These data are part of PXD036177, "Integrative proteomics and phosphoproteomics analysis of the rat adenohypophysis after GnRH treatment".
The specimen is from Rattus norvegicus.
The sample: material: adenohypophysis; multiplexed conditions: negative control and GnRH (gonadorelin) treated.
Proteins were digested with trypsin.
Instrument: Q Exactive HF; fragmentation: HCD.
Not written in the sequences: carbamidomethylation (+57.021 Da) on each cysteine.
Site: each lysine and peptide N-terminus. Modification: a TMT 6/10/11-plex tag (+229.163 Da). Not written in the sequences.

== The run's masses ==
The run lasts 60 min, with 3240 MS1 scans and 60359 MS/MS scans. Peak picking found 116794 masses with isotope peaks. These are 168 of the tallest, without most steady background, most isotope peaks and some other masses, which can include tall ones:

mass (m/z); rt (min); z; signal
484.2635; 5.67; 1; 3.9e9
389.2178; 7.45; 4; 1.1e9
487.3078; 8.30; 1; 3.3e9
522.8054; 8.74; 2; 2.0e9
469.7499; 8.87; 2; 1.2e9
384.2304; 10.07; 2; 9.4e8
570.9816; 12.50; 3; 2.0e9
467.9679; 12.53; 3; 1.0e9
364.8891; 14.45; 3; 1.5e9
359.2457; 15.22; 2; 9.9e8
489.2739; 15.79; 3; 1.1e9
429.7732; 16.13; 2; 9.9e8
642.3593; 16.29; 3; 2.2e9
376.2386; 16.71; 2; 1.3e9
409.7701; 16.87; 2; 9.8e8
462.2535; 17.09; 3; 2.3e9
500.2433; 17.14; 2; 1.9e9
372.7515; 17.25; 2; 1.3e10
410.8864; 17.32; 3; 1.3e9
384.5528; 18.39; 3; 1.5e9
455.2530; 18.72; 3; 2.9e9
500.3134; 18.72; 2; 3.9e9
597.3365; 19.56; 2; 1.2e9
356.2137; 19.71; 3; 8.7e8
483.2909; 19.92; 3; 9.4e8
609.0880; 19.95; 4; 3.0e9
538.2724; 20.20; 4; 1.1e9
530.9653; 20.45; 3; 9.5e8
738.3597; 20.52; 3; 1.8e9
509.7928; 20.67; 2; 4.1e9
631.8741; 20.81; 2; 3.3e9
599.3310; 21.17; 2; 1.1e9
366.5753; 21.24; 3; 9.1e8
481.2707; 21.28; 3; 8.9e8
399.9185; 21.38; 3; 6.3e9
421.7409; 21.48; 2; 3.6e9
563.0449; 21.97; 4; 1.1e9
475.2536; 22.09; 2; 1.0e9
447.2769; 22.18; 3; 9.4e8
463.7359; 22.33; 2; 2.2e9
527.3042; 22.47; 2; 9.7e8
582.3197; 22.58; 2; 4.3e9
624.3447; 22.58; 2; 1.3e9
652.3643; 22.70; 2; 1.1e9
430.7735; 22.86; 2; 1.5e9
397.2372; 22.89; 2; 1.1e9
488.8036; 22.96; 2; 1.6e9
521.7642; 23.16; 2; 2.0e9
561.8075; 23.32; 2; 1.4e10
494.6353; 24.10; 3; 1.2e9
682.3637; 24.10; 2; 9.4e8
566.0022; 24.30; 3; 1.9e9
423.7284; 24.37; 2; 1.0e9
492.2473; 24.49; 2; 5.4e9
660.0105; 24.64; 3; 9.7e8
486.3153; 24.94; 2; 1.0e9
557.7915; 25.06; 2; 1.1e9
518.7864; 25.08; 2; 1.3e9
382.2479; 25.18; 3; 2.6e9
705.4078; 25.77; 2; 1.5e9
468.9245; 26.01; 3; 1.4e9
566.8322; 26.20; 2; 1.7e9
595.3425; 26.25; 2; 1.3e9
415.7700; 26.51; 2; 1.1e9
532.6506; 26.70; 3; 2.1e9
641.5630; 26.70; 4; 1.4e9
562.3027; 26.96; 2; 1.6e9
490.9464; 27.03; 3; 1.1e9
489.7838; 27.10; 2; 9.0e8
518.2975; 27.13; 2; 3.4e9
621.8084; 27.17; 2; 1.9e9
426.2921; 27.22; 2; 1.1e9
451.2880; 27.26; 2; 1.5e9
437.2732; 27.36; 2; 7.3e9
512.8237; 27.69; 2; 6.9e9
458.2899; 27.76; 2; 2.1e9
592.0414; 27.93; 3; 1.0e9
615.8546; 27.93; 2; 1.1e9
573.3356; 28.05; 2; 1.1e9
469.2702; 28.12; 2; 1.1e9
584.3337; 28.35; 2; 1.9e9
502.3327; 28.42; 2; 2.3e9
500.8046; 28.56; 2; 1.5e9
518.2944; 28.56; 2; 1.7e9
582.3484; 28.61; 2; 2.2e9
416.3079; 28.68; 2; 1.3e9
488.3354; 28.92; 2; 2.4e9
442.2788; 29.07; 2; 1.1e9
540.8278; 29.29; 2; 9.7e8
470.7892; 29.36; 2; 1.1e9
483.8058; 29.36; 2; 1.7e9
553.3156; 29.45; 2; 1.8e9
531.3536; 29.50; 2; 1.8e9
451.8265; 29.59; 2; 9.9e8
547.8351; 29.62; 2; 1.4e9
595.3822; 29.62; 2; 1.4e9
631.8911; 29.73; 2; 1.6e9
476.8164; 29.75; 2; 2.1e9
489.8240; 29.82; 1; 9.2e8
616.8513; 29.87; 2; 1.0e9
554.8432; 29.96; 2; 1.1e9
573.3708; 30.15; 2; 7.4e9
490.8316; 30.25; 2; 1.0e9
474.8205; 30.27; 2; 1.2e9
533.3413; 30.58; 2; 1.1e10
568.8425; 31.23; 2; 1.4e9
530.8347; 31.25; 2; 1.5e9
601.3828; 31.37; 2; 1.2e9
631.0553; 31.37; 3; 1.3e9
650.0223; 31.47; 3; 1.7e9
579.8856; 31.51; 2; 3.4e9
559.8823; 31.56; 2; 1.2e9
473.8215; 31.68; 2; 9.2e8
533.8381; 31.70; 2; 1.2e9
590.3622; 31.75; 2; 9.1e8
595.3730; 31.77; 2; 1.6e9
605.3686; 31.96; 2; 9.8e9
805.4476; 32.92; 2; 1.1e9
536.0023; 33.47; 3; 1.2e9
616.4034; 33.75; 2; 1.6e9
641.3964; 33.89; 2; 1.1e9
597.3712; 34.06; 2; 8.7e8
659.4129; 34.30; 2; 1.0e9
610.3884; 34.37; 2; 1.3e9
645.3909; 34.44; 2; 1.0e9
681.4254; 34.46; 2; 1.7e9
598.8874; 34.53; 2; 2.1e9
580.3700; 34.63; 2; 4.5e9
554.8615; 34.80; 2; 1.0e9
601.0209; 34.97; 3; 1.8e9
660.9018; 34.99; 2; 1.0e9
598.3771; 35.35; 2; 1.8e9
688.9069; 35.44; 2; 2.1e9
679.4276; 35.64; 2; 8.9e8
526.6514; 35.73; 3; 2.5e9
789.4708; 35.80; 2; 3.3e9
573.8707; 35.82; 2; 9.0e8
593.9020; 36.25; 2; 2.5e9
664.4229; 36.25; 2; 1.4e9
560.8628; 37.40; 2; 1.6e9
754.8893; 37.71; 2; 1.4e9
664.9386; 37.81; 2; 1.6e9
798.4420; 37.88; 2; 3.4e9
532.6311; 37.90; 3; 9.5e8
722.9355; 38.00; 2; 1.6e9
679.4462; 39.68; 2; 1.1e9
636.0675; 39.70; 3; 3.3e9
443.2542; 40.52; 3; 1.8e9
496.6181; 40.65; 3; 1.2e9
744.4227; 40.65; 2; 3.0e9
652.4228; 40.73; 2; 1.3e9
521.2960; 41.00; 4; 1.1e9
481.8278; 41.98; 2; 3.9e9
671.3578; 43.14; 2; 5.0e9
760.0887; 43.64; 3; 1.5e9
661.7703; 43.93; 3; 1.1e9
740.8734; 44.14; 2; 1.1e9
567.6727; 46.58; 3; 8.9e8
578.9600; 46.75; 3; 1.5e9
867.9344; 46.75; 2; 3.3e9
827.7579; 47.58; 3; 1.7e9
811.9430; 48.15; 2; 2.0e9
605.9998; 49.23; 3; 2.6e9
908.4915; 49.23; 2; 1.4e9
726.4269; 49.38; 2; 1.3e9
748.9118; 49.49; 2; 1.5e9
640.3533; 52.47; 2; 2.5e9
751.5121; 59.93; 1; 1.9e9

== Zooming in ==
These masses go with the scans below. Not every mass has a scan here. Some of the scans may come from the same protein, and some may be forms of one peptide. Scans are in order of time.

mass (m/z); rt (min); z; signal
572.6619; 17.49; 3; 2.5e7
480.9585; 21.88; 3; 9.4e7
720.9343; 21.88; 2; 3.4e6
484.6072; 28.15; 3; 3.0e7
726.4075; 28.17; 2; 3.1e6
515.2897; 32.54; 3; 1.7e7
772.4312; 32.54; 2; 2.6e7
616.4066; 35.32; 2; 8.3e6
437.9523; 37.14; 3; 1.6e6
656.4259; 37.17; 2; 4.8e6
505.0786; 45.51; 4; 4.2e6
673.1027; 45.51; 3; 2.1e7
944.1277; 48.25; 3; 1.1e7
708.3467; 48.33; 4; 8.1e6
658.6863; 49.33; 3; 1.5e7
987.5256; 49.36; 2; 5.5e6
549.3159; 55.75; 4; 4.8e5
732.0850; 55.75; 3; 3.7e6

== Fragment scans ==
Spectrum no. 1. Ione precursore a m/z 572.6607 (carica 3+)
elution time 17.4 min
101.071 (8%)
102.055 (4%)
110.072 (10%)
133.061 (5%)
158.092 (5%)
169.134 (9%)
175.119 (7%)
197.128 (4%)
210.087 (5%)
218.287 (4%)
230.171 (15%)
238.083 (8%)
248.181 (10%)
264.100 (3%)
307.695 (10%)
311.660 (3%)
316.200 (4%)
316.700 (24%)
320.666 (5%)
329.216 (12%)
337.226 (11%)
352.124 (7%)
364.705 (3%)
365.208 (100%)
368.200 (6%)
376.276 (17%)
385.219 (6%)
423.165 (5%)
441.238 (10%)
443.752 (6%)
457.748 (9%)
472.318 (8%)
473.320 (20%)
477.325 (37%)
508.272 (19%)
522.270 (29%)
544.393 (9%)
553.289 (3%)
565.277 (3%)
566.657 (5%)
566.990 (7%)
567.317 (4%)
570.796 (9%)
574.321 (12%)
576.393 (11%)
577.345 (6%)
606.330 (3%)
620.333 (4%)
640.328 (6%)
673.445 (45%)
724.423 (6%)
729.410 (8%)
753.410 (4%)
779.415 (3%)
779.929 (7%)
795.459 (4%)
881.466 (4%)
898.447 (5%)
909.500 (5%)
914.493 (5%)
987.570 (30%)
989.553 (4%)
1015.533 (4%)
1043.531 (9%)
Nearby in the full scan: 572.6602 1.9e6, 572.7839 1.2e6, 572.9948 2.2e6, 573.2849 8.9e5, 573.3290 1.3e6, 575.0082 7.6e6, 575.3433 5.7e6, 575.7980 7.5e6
Peak labels:
376.276: y1 +K
477.325: y2 +T
576.393: y3 +V
673.445: y4 +P
337.226: y4++
987.570: y7 +GQE
307.695: b3++ +RVE
729.410: b4 +N(deam)
365.208: b4++
914.493: b6 +GQ
457.748: b6++
1043.531: b7 +E
522.270: b7++
570.796: b8++ +P
620.333: b9++ +V
1015.533: a7
566.657: precursor-H2O+++
566.990: precursor-NH3+++
169.134: internal PV-CO
197.128: internal PV
101.071: Imm-Q
102.055: Imm-E
230.171: whole tag
Putative peptide: RVEN(deam)GQEPVTK (high, 99%)
Protein: Double-stranded RNA-specific adenosine deaminase (Adar, P55266)

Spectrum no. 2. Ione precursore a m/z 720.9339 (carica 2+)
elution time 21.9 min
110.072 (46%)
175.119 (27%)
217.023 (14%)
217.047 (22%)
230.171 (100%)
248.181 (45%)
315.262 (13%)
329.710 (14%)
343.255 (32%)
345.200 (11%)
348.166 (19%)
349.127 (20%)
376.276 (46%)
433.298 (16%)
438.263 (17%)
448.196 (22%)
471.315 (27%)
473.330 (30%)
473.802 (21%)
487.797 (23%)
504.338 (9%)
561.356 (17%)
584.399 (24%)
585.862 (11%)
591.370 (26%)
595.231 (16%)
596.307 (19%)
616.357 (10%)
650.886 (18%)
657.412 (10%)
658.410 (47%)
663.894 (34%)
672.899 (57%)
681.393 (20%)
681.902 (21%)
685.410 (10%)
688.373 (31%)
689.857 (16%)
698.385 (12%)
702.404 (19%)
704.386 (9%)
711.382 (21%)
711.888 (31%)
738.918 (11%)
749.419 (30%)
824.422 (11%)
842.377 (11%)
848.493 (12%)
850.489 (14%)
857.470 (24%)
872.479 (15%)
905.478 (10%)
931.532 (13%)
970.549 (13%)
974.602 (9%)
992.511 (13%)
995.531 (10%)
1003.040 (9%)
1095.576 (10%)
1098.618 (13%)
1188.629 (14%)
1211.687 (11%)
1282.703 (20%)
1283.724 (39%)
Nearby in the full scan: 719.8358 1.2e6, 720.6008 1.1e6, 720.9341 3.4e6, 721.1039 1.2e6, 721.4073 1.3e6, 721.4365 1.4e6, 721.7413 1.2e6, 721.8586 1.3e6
Peak labels:
376.276: y1 +K
504.338: y2 +Q
591.370: y3 +S
857.470: y5 +HE
970.549: y6 +L
1098.618: y7 +Q
343.255: b1 +L
471.315: b2 +Q
584.399: b3 +L
850.489: b5 +HE
702.404: y4-H2O
315.262: a1
110.072: Imm-H
230.171: whole tag
Putative peptide: LQLHESQK (high, 98%)
Protein: Src substrate cortactin (Cttn, Q66HL2)

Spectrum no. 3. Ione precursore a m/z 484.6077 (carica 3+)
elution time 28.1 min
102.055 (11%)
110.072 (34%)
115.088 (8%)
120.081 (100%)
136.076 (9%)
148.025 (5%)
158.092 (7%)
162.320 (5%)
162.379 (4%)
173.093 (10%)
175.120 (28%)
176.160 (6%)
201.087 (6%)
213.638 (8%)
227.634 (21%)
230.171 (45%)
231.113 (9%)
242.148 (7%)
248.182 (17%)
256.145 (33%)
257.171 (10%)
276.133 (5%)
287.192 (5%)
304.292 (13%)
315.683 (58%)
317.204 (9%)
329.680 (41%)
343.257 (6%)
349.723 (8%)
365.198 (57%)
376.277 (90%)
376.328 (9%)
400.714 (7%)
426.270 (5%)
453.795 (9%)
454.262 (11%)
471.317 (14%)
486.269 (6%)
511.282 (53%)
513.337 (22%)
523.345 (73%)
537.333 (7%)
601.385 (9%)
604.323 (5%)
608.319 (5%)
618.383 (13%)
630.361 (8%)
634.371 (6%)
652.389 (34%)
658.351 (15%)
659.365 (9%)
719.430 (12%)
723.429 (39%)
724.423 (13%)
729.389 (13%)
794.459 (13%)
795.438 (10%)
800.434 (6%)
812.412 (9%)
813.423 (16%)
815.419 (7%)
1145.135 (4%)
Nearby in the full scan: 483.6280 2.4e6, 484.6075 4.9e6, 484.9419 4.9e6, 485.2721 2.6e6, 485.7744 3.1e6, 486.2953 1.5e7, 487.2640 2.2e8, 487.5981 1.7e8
Peak labels:
376.277: y1 +K
523.345: y2 +F
652.389: y3 +E
723.429: y4 +A
794.459: y5 +A
317.204: b1 +S
454.262: b2 +H
227.634: b2++
511.282: b3 +G
256.145: b3++
658.351: b4 +F
329.680: b4++
729.389: b5 +A
365.198: b5++
800.434: b6 +A
400.714: b6++
634.371: y3-H2O
426.270: a2
630.361: a4
173.093: internal AE-CO
201.087: internal AE
276.133: internal GFA
102.055: Imm-E
110.072: Imm-H
120.081: Imm-F
230.171: whole tag
Putative peptide: SHGFAAEFK (high, 99%)
Protein: Double-stranded RNA-specific adenosine deaminase (Adar, P55266)

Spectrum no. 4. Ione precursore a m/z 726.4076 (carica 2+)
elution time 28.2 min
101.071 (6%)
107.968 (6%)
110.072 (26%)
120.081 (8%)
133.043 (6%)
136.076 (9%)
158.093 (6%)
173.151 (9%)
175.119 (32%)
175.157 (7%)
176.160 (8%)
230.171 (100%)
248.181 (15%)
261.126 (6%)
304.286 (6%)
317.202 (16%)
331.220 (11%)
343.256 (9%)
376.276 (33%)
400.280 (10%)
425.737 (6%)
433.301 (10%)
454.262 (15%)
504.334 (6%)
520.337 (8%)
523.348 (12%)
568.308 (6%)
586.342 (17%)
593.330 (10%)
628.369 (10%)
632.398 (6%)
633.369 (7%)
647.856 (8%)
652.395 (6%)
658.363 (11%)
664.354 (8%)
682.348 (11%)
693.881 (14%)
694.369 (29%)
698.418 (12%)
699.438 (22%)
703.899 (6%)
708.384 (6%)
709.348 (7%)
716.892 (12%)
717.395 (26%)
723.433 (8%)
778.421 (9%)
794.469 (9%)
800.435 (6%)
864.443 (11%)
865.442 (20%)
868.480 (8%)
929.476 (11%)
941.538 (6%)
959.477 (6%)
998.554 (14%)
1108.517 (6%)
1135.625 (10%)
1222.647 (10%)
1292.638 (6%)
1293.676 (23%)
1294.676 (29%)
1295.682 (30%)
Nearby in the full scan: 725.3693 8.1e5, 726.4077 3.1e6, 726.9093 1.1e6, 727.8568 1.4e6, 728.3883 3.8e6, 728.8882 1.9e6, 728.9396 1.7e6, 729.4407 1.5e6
The same neutral mass as scan 3, at another charge and at about the same time. The peaks in common include that scan's b2, b4, b6, y1, y2, y3, y4 and y5.
Peak labels:
376.276: y1 +K
523.348: y2 +F
652.395: y3 +E
723.433: y4 +A
794.469: y5 +A
941.538: y6 +F
998.554: y7 +G
1135.625: y8 +H
568.308: y8++
317.202: b1 +S
454.262: b2 +H
658.363: b4 +GF
800.435: b6 +AA
929.476: b7 +E
717.395: precursor-H2O++
110.072: Imm-H
120.081: Imm-F
230.171: whole tag
Putative peptide: SHGFAAEFK (high, 99%)
Protein: Double-stranded RNA-specific adenosine deaminase (Adar, P55266)

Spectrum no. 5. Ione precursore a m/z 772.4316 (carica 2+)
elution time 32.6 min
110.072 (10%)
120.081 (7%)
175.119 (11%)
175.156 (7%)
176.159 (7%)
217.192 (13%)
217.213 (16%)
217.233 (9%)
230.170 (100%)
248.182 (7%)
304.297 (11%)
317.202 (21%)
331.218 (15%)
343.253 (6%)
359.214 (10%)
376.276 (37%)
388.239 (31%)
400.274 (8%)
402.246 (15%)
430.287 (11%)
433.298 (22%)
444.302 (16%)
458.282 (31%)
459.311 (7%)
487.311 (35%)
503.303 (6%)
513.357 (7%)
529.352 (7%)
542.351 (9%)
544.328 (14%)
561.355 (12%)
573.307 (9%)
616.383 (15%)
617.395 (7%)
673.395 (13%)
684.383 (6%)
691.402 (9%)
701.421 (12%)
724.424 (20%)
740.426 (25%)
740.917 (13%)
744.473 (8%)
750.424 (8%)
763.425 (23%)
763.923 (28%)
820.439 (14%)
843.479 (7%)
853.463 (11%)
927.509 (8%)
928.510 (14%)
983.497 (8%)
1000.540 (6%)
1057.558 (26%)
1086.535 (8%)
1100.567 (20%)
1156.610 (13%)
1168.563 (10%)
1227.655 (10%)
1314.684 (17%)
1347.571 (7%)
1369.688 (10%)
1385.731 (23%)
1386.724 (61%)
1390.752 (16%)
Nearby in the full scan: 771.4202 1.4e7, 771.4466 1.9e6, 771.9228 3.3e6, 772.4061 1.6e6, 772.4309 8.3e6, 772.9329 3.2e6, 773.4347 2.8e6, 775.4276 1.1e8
Peak labels:
376.276: y1 +K
433.298: y2 +G
561.355: y3 +Q
724.424: y4 +Y
853.463: y5 +E
1000.540: y6 +F
1057.558: y7 +G
1156.610: y8 +V
1227.655: y9 +A
317.202: b1 +S
388.239: b2 +A
487.311: b3 +V
544.328: b4 +G
691.402: b5 +F
820.439: b6 +E
983.497: b7 +Y
1168.563: b9 +QG
673.395: b5-H2O
459.311: a3
763.425: precursor-H2O++
763.923: precursor-NH3++
120.081: Imm-F
230.170: whole tag
Putative peptide: SAVGFEYQGK (high, 99%)
Protein: Src substrate cortactin (Cttn, Q66HL2)

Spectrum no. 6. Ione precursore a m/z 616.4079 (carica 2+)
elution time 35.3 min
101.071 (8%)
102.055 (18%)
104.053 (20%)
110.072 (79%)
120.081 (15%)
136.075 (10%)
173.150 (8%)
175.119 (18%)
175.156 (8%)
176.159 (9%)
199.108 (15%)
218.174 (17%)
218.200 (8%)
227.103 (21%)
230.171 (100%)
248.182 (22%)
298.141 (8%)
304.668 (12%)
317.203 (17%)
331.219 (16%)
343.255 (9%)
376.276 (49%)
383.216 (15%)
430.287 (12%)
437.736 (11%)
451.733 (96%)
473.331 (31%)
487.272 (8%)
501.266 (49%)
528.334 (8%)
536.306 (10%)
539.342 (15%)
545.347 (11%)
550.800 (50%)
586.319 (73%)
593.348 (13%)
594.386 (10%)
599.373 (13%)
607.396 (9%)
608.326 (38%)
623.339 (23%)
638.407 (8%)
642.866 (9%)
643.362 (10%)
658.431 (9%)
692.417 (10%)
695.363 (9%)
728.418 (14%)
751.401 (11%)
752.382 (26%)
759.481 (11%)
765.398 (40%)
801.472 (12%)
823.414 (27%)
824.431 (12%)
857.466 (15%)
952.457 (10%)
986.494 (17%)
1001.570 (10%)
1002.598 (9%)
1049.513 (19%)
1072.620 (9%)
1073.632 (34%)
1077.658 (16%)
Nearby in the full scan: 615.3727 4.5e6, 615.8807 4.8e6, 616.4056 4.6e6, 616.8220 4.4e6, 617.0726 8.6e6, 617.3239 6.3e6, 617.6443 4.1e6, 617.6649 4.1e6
Peak labels:
376.276: y1 +K
473.331: y2 +P
331.219: b1 +T
545.347: b3 +IT
658.431: b4 +L
759.481: b5 +T
607.396: precursor-H2O++
230.171: whole tag
Putative peptide: TITLTPK (medium, 70%)
Protein: Ig gamma-2A chain C region (Igg-2a, P20760) (or a close relative), if the peptide is right

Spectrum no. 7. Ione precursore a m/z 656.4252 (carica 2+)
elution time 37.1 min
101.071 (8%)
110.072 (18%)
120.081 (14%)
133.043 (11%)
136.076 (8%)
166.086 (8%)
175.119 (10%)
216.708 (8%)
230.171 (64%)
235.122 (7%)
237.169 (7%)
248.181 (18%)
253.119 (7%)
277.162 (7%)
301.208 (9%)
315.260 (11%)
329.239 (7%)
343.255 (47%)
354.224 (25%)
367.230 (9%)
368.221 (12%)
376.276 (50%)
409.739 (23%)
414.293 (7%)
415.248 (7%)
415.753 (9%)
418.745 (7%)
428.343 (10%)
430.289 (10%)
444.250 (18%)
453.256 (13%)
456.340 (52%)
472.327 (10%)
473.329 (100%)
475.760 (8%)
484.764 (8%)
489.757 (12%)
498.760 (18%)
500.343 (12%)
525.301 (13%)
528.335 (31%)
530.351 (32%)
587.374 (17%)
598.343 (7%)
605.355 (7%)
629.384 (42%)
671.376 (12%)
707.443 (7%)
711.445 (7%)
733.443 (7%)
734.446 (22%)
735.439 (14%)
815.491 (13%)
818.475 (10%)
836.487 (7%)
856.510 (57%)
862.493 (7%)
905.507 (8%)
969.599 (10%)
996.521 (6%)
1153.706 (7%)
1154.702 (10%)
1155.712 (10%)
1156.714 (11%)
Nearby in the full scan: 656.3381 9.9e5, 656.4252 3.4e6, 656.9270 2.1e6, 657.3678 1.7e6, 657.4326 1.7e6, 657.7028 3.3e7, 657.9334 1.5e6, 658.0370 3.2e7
Peak labels:
376.276: y1 +K
530.351: y3 +PG
856.510: y7
969.599: y8 +I
343.255: b1 +L
456.340: b2 +I
315.260: a1
428.343: a2
230.171: whole tag
Putative peptide: LIPTGAPGK (medium, 80%); else LIPTGAGPK (very low, 10%)
The order of two neighbouring residues is in doubt.
Protein: non-specific serine/threonine protein kinase (Tnik, A0A8I5ZQ07), if the peptide is right

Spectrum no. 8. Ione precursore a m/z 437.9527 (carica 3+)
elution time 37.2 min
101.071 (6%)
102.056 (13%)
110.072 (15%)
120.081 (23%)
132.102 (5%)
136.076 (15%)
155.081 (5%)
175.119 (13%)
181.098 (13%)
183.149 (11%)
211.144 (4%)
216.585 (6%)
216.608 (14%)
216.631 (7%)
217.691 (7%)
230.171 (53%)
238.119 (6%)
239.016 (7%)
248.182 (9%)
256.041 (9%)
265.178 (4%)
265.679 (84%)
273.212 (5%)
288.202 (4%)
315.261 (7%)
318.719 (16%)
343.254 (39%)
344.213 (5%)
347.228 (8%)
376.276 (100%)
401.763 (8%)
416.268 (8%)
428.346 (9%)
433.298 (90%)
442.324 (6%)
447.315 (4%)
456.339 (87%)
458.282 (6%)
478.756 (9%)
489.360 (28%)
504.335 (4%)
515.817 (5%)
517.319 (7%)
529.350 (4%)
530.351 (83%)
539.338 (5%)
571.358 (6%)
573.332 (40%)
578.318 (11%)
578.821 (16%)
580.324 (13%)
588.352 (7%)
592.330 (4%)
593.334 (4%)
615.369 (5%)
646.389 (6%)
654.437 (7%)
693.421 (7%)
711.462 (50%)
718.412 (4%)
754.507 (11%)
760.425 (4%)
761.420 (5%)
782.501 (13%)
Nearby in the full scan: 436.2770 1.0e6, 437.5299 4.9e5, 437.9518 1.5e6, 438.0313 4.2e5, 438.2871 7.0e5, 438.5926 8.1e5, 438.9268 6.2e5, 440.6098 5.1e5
Peak labels:
376.276: y1 +K
433.298: y2 +G
530.351: y3 +P
265.679: y3++
343.254: b1 +L
456.339: b2 +I
654.437: b4 +PT
711.462: b5 +G
782.501: b6 +A
416.268: y2-NH3
315.261: a1
428.346: a2
754.507: a6
155.081: internal PG
183.149: internal IP-CO
211.144: internal IP
230.171: whole tag
Putative peptide: LIPTGAPGK (high, 99%)
Protein: non-specific serine/threonine protein kinase (Tnik, A0A8I5ZQ07)

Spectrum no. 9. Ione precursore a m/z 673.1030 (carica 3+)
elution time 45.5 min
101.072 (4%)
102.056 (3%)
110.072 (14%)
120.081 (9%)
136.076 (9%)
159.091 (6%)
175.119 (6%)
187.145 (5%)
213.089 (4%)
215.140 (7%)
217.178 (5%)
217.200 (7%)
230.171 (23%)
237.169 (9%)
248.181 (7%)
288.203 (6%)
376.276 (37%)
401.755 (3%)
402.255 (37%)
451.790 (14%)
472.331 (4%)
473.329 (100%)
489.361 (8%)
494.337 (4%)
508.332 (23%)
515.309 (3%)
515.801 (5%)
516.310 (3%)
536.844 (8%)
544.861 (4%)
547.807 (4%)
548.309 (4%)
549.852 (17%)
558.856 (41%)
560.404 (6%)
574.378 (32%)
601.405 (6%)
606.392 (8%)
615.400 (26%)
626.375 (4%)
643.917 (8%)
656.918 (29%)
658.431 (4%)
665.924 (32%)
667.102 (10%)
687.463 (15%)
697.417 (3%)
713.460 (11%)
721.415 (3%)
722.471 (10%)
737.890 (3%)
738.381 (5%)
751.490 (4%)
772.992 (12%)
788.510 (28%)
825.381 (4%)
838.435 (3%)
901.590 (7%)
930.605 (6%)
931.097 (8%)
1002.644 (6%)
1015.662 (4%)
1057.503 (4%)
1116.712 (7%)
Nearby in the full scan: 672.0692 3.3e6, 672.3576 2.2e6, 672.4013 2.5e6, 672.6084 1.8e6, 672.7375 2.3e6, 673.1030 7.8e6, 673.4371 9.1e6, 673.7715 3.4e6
Peak labels:
376.276: y1 +K
473.329: y2 +P
237.169: y2++
574.378: y3 +T
687.463: y4 +L
788.510: y5 +T
901.590: y6 +I
1002.644: y7 +T
402.255: b3++ +TKD
451.790: b4++ +V
1015.662: b5 +L
508.332: b5++
1116.712: b6 +T
558.856: b6++
615.400: b7++ +I
665.924: b8++ +T
722.471: b9++ +L
772.992: b10++ +T
549.852: b6-H2O++
606.392: b7-H2O++
656.918: b8-H2O++
713.460: b9-H2O++
667.102: precursor-H2O+++
187.145: internal LT-CO
215.140: internal LT
230.171: whole tag
Putative peptide: TKDVLTITLTPK (high, 99%)
Protein: Ig gamma-2A chain C region (Igg-2a, P20760)

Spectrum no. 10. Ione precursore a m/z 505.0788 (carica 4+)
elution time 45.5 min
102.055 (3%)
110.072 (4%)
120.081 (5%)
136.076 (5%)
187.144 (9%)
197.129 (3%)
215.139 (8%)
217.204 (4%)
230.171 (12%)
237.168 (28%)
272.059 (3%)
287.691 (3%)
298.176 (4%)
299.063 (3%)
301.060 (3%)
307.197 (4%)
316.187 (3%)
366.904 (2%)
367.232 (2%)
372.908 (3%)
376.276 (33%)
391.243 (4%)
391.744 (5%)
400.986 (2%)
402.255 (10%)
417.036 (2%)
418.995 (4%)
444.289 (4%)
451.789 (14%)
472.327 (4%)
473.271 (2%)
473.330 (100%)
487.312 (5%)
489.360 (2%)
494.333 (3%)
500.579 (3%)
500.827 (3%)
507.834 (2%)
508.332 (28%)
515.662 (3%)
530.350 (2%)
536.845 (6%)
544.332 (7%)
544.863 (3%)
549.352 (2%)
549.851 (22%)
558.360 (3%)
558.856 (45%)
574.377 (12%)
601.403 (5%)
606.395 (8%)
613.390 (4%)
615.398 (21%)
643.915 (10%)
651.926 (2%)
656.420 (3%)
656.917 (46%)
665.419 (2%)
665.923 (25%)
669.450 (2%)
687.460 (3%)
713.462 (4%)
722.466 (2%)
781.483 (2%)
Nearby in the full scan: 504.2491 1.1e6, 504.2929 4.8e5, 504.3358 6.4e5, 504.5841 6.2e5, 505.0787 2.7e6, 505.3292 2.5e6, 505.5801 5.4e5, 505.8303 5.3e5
Same neutral mass as scan 9, at another charge and at about the same time. Shared peaks include scan 9's b7++, b8++, b9++, y1, y2, y2++, y3 and y4.
Peak labels:
376.276: y1 +K
473.330: y2 +P
237.168: y2++
574.377: y3 +T
287.691: y3++
687.460: y4 +L
558.360: y8++
665.419: y10++ +DV
402.255: b3++ +TKD
451.789: b4++ +V
508.332: b5++ +L
558.856: b6++ +T
615.398: b7++ +I
665.923: b8++ +T
722.466: b9++ +L
669.450: y4-H2O
549.851: b6-H2O++
606.395: b7-H2O++
656.917: b8-H2O++
713.462: b9-H2O++
500.579: precursor-H2O++++
187.144: internal LT-CO
197.129: internal LT-H2O
215.139: internal LT
298.176: internal TIT-H2O
316.187: internal TIT
230.171: whole tag
500.827: precursor-H2O++++ iso1
Putative peptide: TKDVLTITLTPK (high, 99%)
Protein: Ig gamma-2A chain C region (Igg-2a, P20760)

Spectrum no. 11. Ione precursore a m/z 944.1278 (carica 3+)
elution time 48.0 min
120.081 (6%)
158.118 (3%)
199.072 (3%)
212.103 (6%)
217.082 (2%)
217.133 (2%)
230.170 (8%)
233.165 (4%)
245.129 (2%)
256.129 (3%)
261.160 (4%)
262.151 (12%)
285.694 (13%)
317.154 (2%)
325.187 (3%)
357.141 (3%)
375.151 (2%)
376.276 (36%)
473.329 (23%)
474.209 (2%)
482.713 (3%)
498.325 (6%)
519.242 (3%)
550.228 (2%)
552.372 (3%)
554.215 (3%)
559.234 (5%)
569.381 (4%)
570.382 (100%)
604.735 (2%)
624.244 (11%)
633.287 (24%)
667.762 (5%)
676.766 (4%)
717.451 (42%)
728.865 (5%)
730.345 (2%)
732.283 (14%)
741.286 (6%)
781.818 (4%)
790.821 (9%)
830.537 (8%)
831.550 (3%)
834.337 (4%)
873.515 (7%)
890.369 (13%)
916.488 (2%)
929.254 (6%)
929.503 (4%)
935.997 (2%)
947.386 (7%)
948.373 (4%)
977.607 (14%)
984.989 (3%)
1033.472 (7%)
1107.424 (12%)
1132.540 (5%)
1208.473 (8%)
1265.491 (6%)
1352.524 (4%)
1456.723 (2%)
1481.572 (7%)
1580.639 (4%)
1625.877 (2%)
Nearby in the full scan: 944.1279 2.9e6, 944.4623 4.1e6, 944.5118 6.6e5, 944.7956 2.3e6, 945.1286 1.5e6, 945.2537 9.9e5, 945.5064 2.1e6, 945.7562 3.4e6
Peak labels:
376.276: y1 +K
473.329: y2 +P
570.382: y3 +P
285.694: y3++
717.451: y4 +F
830.537: y5 +I
977.607: y6 +F
519.242: b2 +EC
633.287: b3 +N
730.345: b4 +P
890.369: b5 +C
947.386: b6 +G
1107.424: b7 +C
1208.473: b8 +T
1265.491: b9 +G
1352.524: b10 +S
1481.572: b11 +E
1580.639: b12 +V
552.372: y3-H2O
199.072: internal SE-H2O
212.103: internal NP
217.082: internal SE
217.133: internal FP-CO
233.165: internal FI-CO
245.129: internal FP
261.160: internal FI
375.151: internal TGSE
120.081: Imm-F
230.170: whole tag
Putative peptide: ECNPCGCTGSEVSSVFIFPPK (high, 99%)
Protein: Ig gamma-2A chain C region (Igg-2a, P20760)

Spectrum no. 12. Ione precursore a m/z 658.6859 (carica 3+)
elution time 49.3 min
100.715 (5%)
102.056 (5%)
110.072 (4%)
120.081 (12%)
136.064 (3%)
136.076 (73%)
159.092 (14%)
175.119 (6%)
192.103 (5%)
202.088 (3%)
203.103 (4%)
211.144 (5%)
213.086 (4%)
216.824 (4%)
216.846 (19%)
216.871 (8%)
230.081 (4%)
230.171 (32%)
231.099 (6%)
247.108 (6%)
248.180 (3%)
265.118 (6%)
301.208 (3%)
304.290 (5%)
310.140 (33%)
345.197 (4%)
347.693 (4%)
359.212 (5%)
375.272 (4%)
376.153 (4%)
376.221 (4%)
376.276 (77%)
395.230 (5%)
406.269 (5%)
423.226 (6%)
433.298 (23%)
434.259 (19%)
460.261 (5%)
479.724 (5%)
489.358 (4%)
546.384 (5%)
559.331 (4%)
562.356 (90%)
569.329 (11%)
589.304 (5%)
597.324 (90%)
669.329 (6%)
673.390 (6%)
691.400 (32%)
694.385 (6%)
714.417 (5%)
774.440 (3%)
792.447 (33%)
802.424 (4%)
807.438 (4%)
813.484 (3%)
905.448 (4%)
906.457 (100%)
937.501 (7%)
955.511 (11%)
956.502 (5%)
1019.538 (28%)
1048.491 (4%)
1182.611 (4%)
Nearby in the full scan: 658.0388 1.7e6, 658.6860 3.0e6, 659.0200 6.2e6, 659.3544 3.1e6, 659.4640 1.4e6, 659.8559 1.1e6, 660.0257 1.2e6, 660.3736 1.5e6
Peak labels:
376.276: y1 +K
562.356: y2 +W
691.400: y3 +E
792.447: y4 +T
955.511: y5 +Y
434.259: b2 +GF
597.324: b3 +Y
906.457: b6 +PPD
1019.538: b7 +I
1182.611: b8 +Y
673.390: y3-H2O
774.440: y4-H2O
937.501: y5-H2O
406.269: a2
569.329: a3
203.103: internal TE-CO
213.086: internal PD
231.099: internal TE
247.108: internal YT-H2O
265.118: internal YT
310.140: internal PPD
423.226: internal PPDI
102.056: Imm-E
120.081: Imm-F
136.076: Imm-Y
159.092: Imm-W
230.171: whole tag
Putative peptide: GFYPPDIYTEWK (high, 99%)
Protein: Ig gamma-2A chain C region (Igg-2a, P20760)

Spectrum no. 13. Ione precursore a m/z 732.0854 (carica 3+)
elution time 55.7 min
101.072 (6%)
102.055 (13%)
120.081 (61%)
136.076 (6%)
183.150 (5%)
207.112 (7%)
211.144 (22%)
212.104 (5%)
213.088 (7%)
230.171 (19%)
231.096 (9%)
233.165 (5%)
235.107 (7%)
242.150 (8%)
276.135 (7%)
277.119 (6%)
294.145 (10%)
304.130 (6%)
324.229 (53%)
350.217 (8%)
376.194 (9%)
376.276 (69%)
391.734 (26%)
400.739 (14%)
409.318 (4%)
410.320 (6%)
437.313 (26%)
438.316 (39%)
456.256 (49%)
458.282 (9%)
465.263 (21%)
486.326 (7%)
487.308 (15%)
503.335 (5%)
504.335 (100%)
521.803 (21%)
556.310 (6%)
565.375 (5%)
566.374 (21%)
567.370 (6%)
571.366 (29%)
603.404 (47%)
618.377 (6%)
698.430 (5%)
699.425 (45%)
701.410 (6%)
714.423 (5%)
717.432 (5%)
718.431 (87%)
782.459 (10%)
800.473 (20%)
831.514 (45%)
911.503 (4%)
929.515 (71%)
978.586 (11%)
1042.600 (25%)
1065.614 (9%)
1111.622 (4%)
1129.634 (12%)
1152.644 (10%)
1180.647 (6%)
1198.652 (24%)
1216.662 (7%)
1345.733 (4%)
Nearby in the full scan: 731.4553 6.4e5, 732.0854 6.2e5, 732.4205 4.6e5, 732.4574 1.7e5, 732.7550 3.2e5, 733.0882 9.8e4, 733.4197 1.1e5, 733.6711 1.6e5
Peak labels:
376.276: y1 +K
504.335: y2 +Q
603.404: y3 +V
718.431: y4 +D
831.514: y5 +L
978.586: y6 +F
1065.614: y7 +S
1152.644: y8 +S
458.282: b2 +DL
571.366: b3 +L
699.425: b4 +Q
800.473: b5 +T
929.515: b6 +E
1042.600: b7 +L
1129.634: b8 +S
1216.662: b9 +S
486.326: y2-H2O
487.308: y2-NH3
701.410: y4-NH3
782.459: b5-H2O
911.503: b6-H2O
1111.622: b8-H2O
1198.652: b9-H2O
1345.733: b10-H2O
207.112: internal SF-CO
213.088: internal TE-H2O
231.096: internal TE
235.107: internal SF
242.150: internal LQ
101.072: Imm-Q
102.055: Imm-E
120.081: Imm-F
230.171: whole tag
Putative peptide: DLLQTELSSFLDVQK (high, 99%)
Protein: Protein S100-A1 (S100a1, P35467)

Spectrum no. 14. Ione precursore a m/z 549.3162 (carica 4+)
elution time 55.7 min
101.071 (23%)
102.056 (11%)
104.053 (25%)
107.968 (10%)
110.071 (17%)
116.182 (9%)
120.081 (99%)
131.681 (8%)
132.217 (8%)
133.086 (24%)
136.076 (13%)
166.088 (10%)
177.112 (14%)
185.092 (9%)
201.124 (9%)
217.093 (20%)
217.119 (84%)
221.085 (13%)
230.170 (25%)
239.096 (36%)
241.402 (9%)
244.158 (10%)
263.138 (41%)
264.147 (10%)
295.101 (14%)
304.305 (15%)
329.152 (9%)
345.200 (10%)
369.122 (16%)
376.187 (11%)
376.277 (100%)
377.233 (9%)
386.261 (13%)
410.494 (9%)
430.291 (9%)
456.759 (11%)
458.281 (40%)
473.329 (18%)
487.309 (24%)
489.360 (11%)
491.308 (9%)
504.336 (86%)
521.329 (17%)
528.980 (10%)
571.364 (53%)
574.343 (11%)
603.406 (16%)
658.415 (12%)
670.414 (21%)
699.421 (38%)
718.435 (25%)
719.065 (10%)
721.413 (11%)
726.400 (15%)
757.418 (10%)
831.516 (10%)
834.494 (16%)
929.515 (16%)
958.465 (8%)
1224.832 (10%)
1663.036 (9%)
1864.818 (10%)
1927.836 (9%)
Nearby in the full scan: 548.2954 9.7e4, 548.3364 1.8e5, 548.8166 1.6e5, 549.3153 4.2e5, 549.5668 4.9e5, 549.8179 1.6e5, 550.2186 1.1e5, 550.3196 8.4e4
The same neutral mass as scan 13, in a different charge state and at about the same time. Shared peaks include scan 13's b3, b4, b6, y1, y2, y3, y4 and y5.
Peak labels:
376.277: y1 +K
504.336: y2 +Q
603.406: y3 +V
718.435: y4 +D
831.516: y5 +L
345.200: b1 +D
458.281: b2 +L
571.364: b3 +L
699.421: b4 +Q
929.515: b6 +TE
487.309: y2-NH3
244.158: y2-NH3++
430.291: a2
201.124: internal LS
376.187: internal FLD
101.071: Imm-Q
102.056: Imm-E
120.081: Imm-F
230.170: whole tag
Putative peptide: DLLQTELSSFLDVQK (high, 99%)
Protein: Protein S100-A1 (S100a1, P35467)

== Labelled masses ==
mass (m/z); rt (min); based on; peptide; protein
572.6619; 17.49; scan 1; RVEN(deam)GQEPVTK; Adar
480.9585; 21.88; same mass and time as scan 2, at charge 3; LQLHESQK; Cttn
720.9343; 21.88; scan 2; LQLHESQK; Cttn
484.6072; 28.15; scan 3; SHGFAAEFK; Adar
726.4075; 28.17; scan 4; SHGFAAEFK; Adar
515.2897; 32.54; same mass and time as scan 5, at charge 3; SAVGFEYQGK; Cttn
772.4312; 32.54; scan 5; SAVGFEYQGK; Cttn
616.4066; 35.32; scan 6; TITLTPK (uncertain); Igg-2a (or a close relative), if the peptide is right
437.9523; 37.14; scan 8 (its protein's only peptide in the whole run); LIPTGAPGK; Tnik (rests on one peptide)
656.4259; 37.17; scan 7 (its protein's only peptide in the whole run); LIPTGAPGK (uncertain); Tnik, if the peptide is right (rests on one peptide)
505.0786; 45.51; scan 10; TKDVLTITLTPK; Igg-2a
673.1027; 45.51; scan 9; TKDVLTITLTPK; Igg-2a
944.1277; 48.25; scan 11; ECNPCGCTGSEVSSVFIFPPK; Igg-2a
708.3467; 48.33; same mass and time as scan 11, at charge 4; ECNPCGCTGSEVSSVFIFPPK; Igg-2a
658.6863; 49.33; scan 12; GFYPPDIYTEWK; Igg-2a
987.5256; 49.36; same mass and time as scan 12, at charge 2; GFYPPDIYTEWK; Igg-2a
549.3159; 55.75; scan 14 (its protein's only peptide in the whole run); DLLQTELSSFLDVQK; S100a1 (rests on one peptide)
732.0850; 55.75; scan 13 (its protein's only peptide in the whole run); DLLQTELSSFLDVQK; S100a1 (rests on one peptide)

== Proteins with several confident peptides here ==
- Scans 1, 3 and 4: 2 peptides of Double-stranded RNA-specific adenosine deaminase (Adar, P55266). These scans cover residues 358-368 and 683-691 of its 1175 residues.
- Scans 2 and 5: 2 peptides of Src substrate cortactin (Cttn, Q66HL2). These scans cover residues 135-144 and 256-263 of its 509 residues.
- Scans 9, 10, 11 and 12: 3 peptides of Ig gamma-2A chain C region (Igg-2a, P20760). These scans cover residues 101-133 and 246-257 of its 322 residues. Scan 6 may belong here too.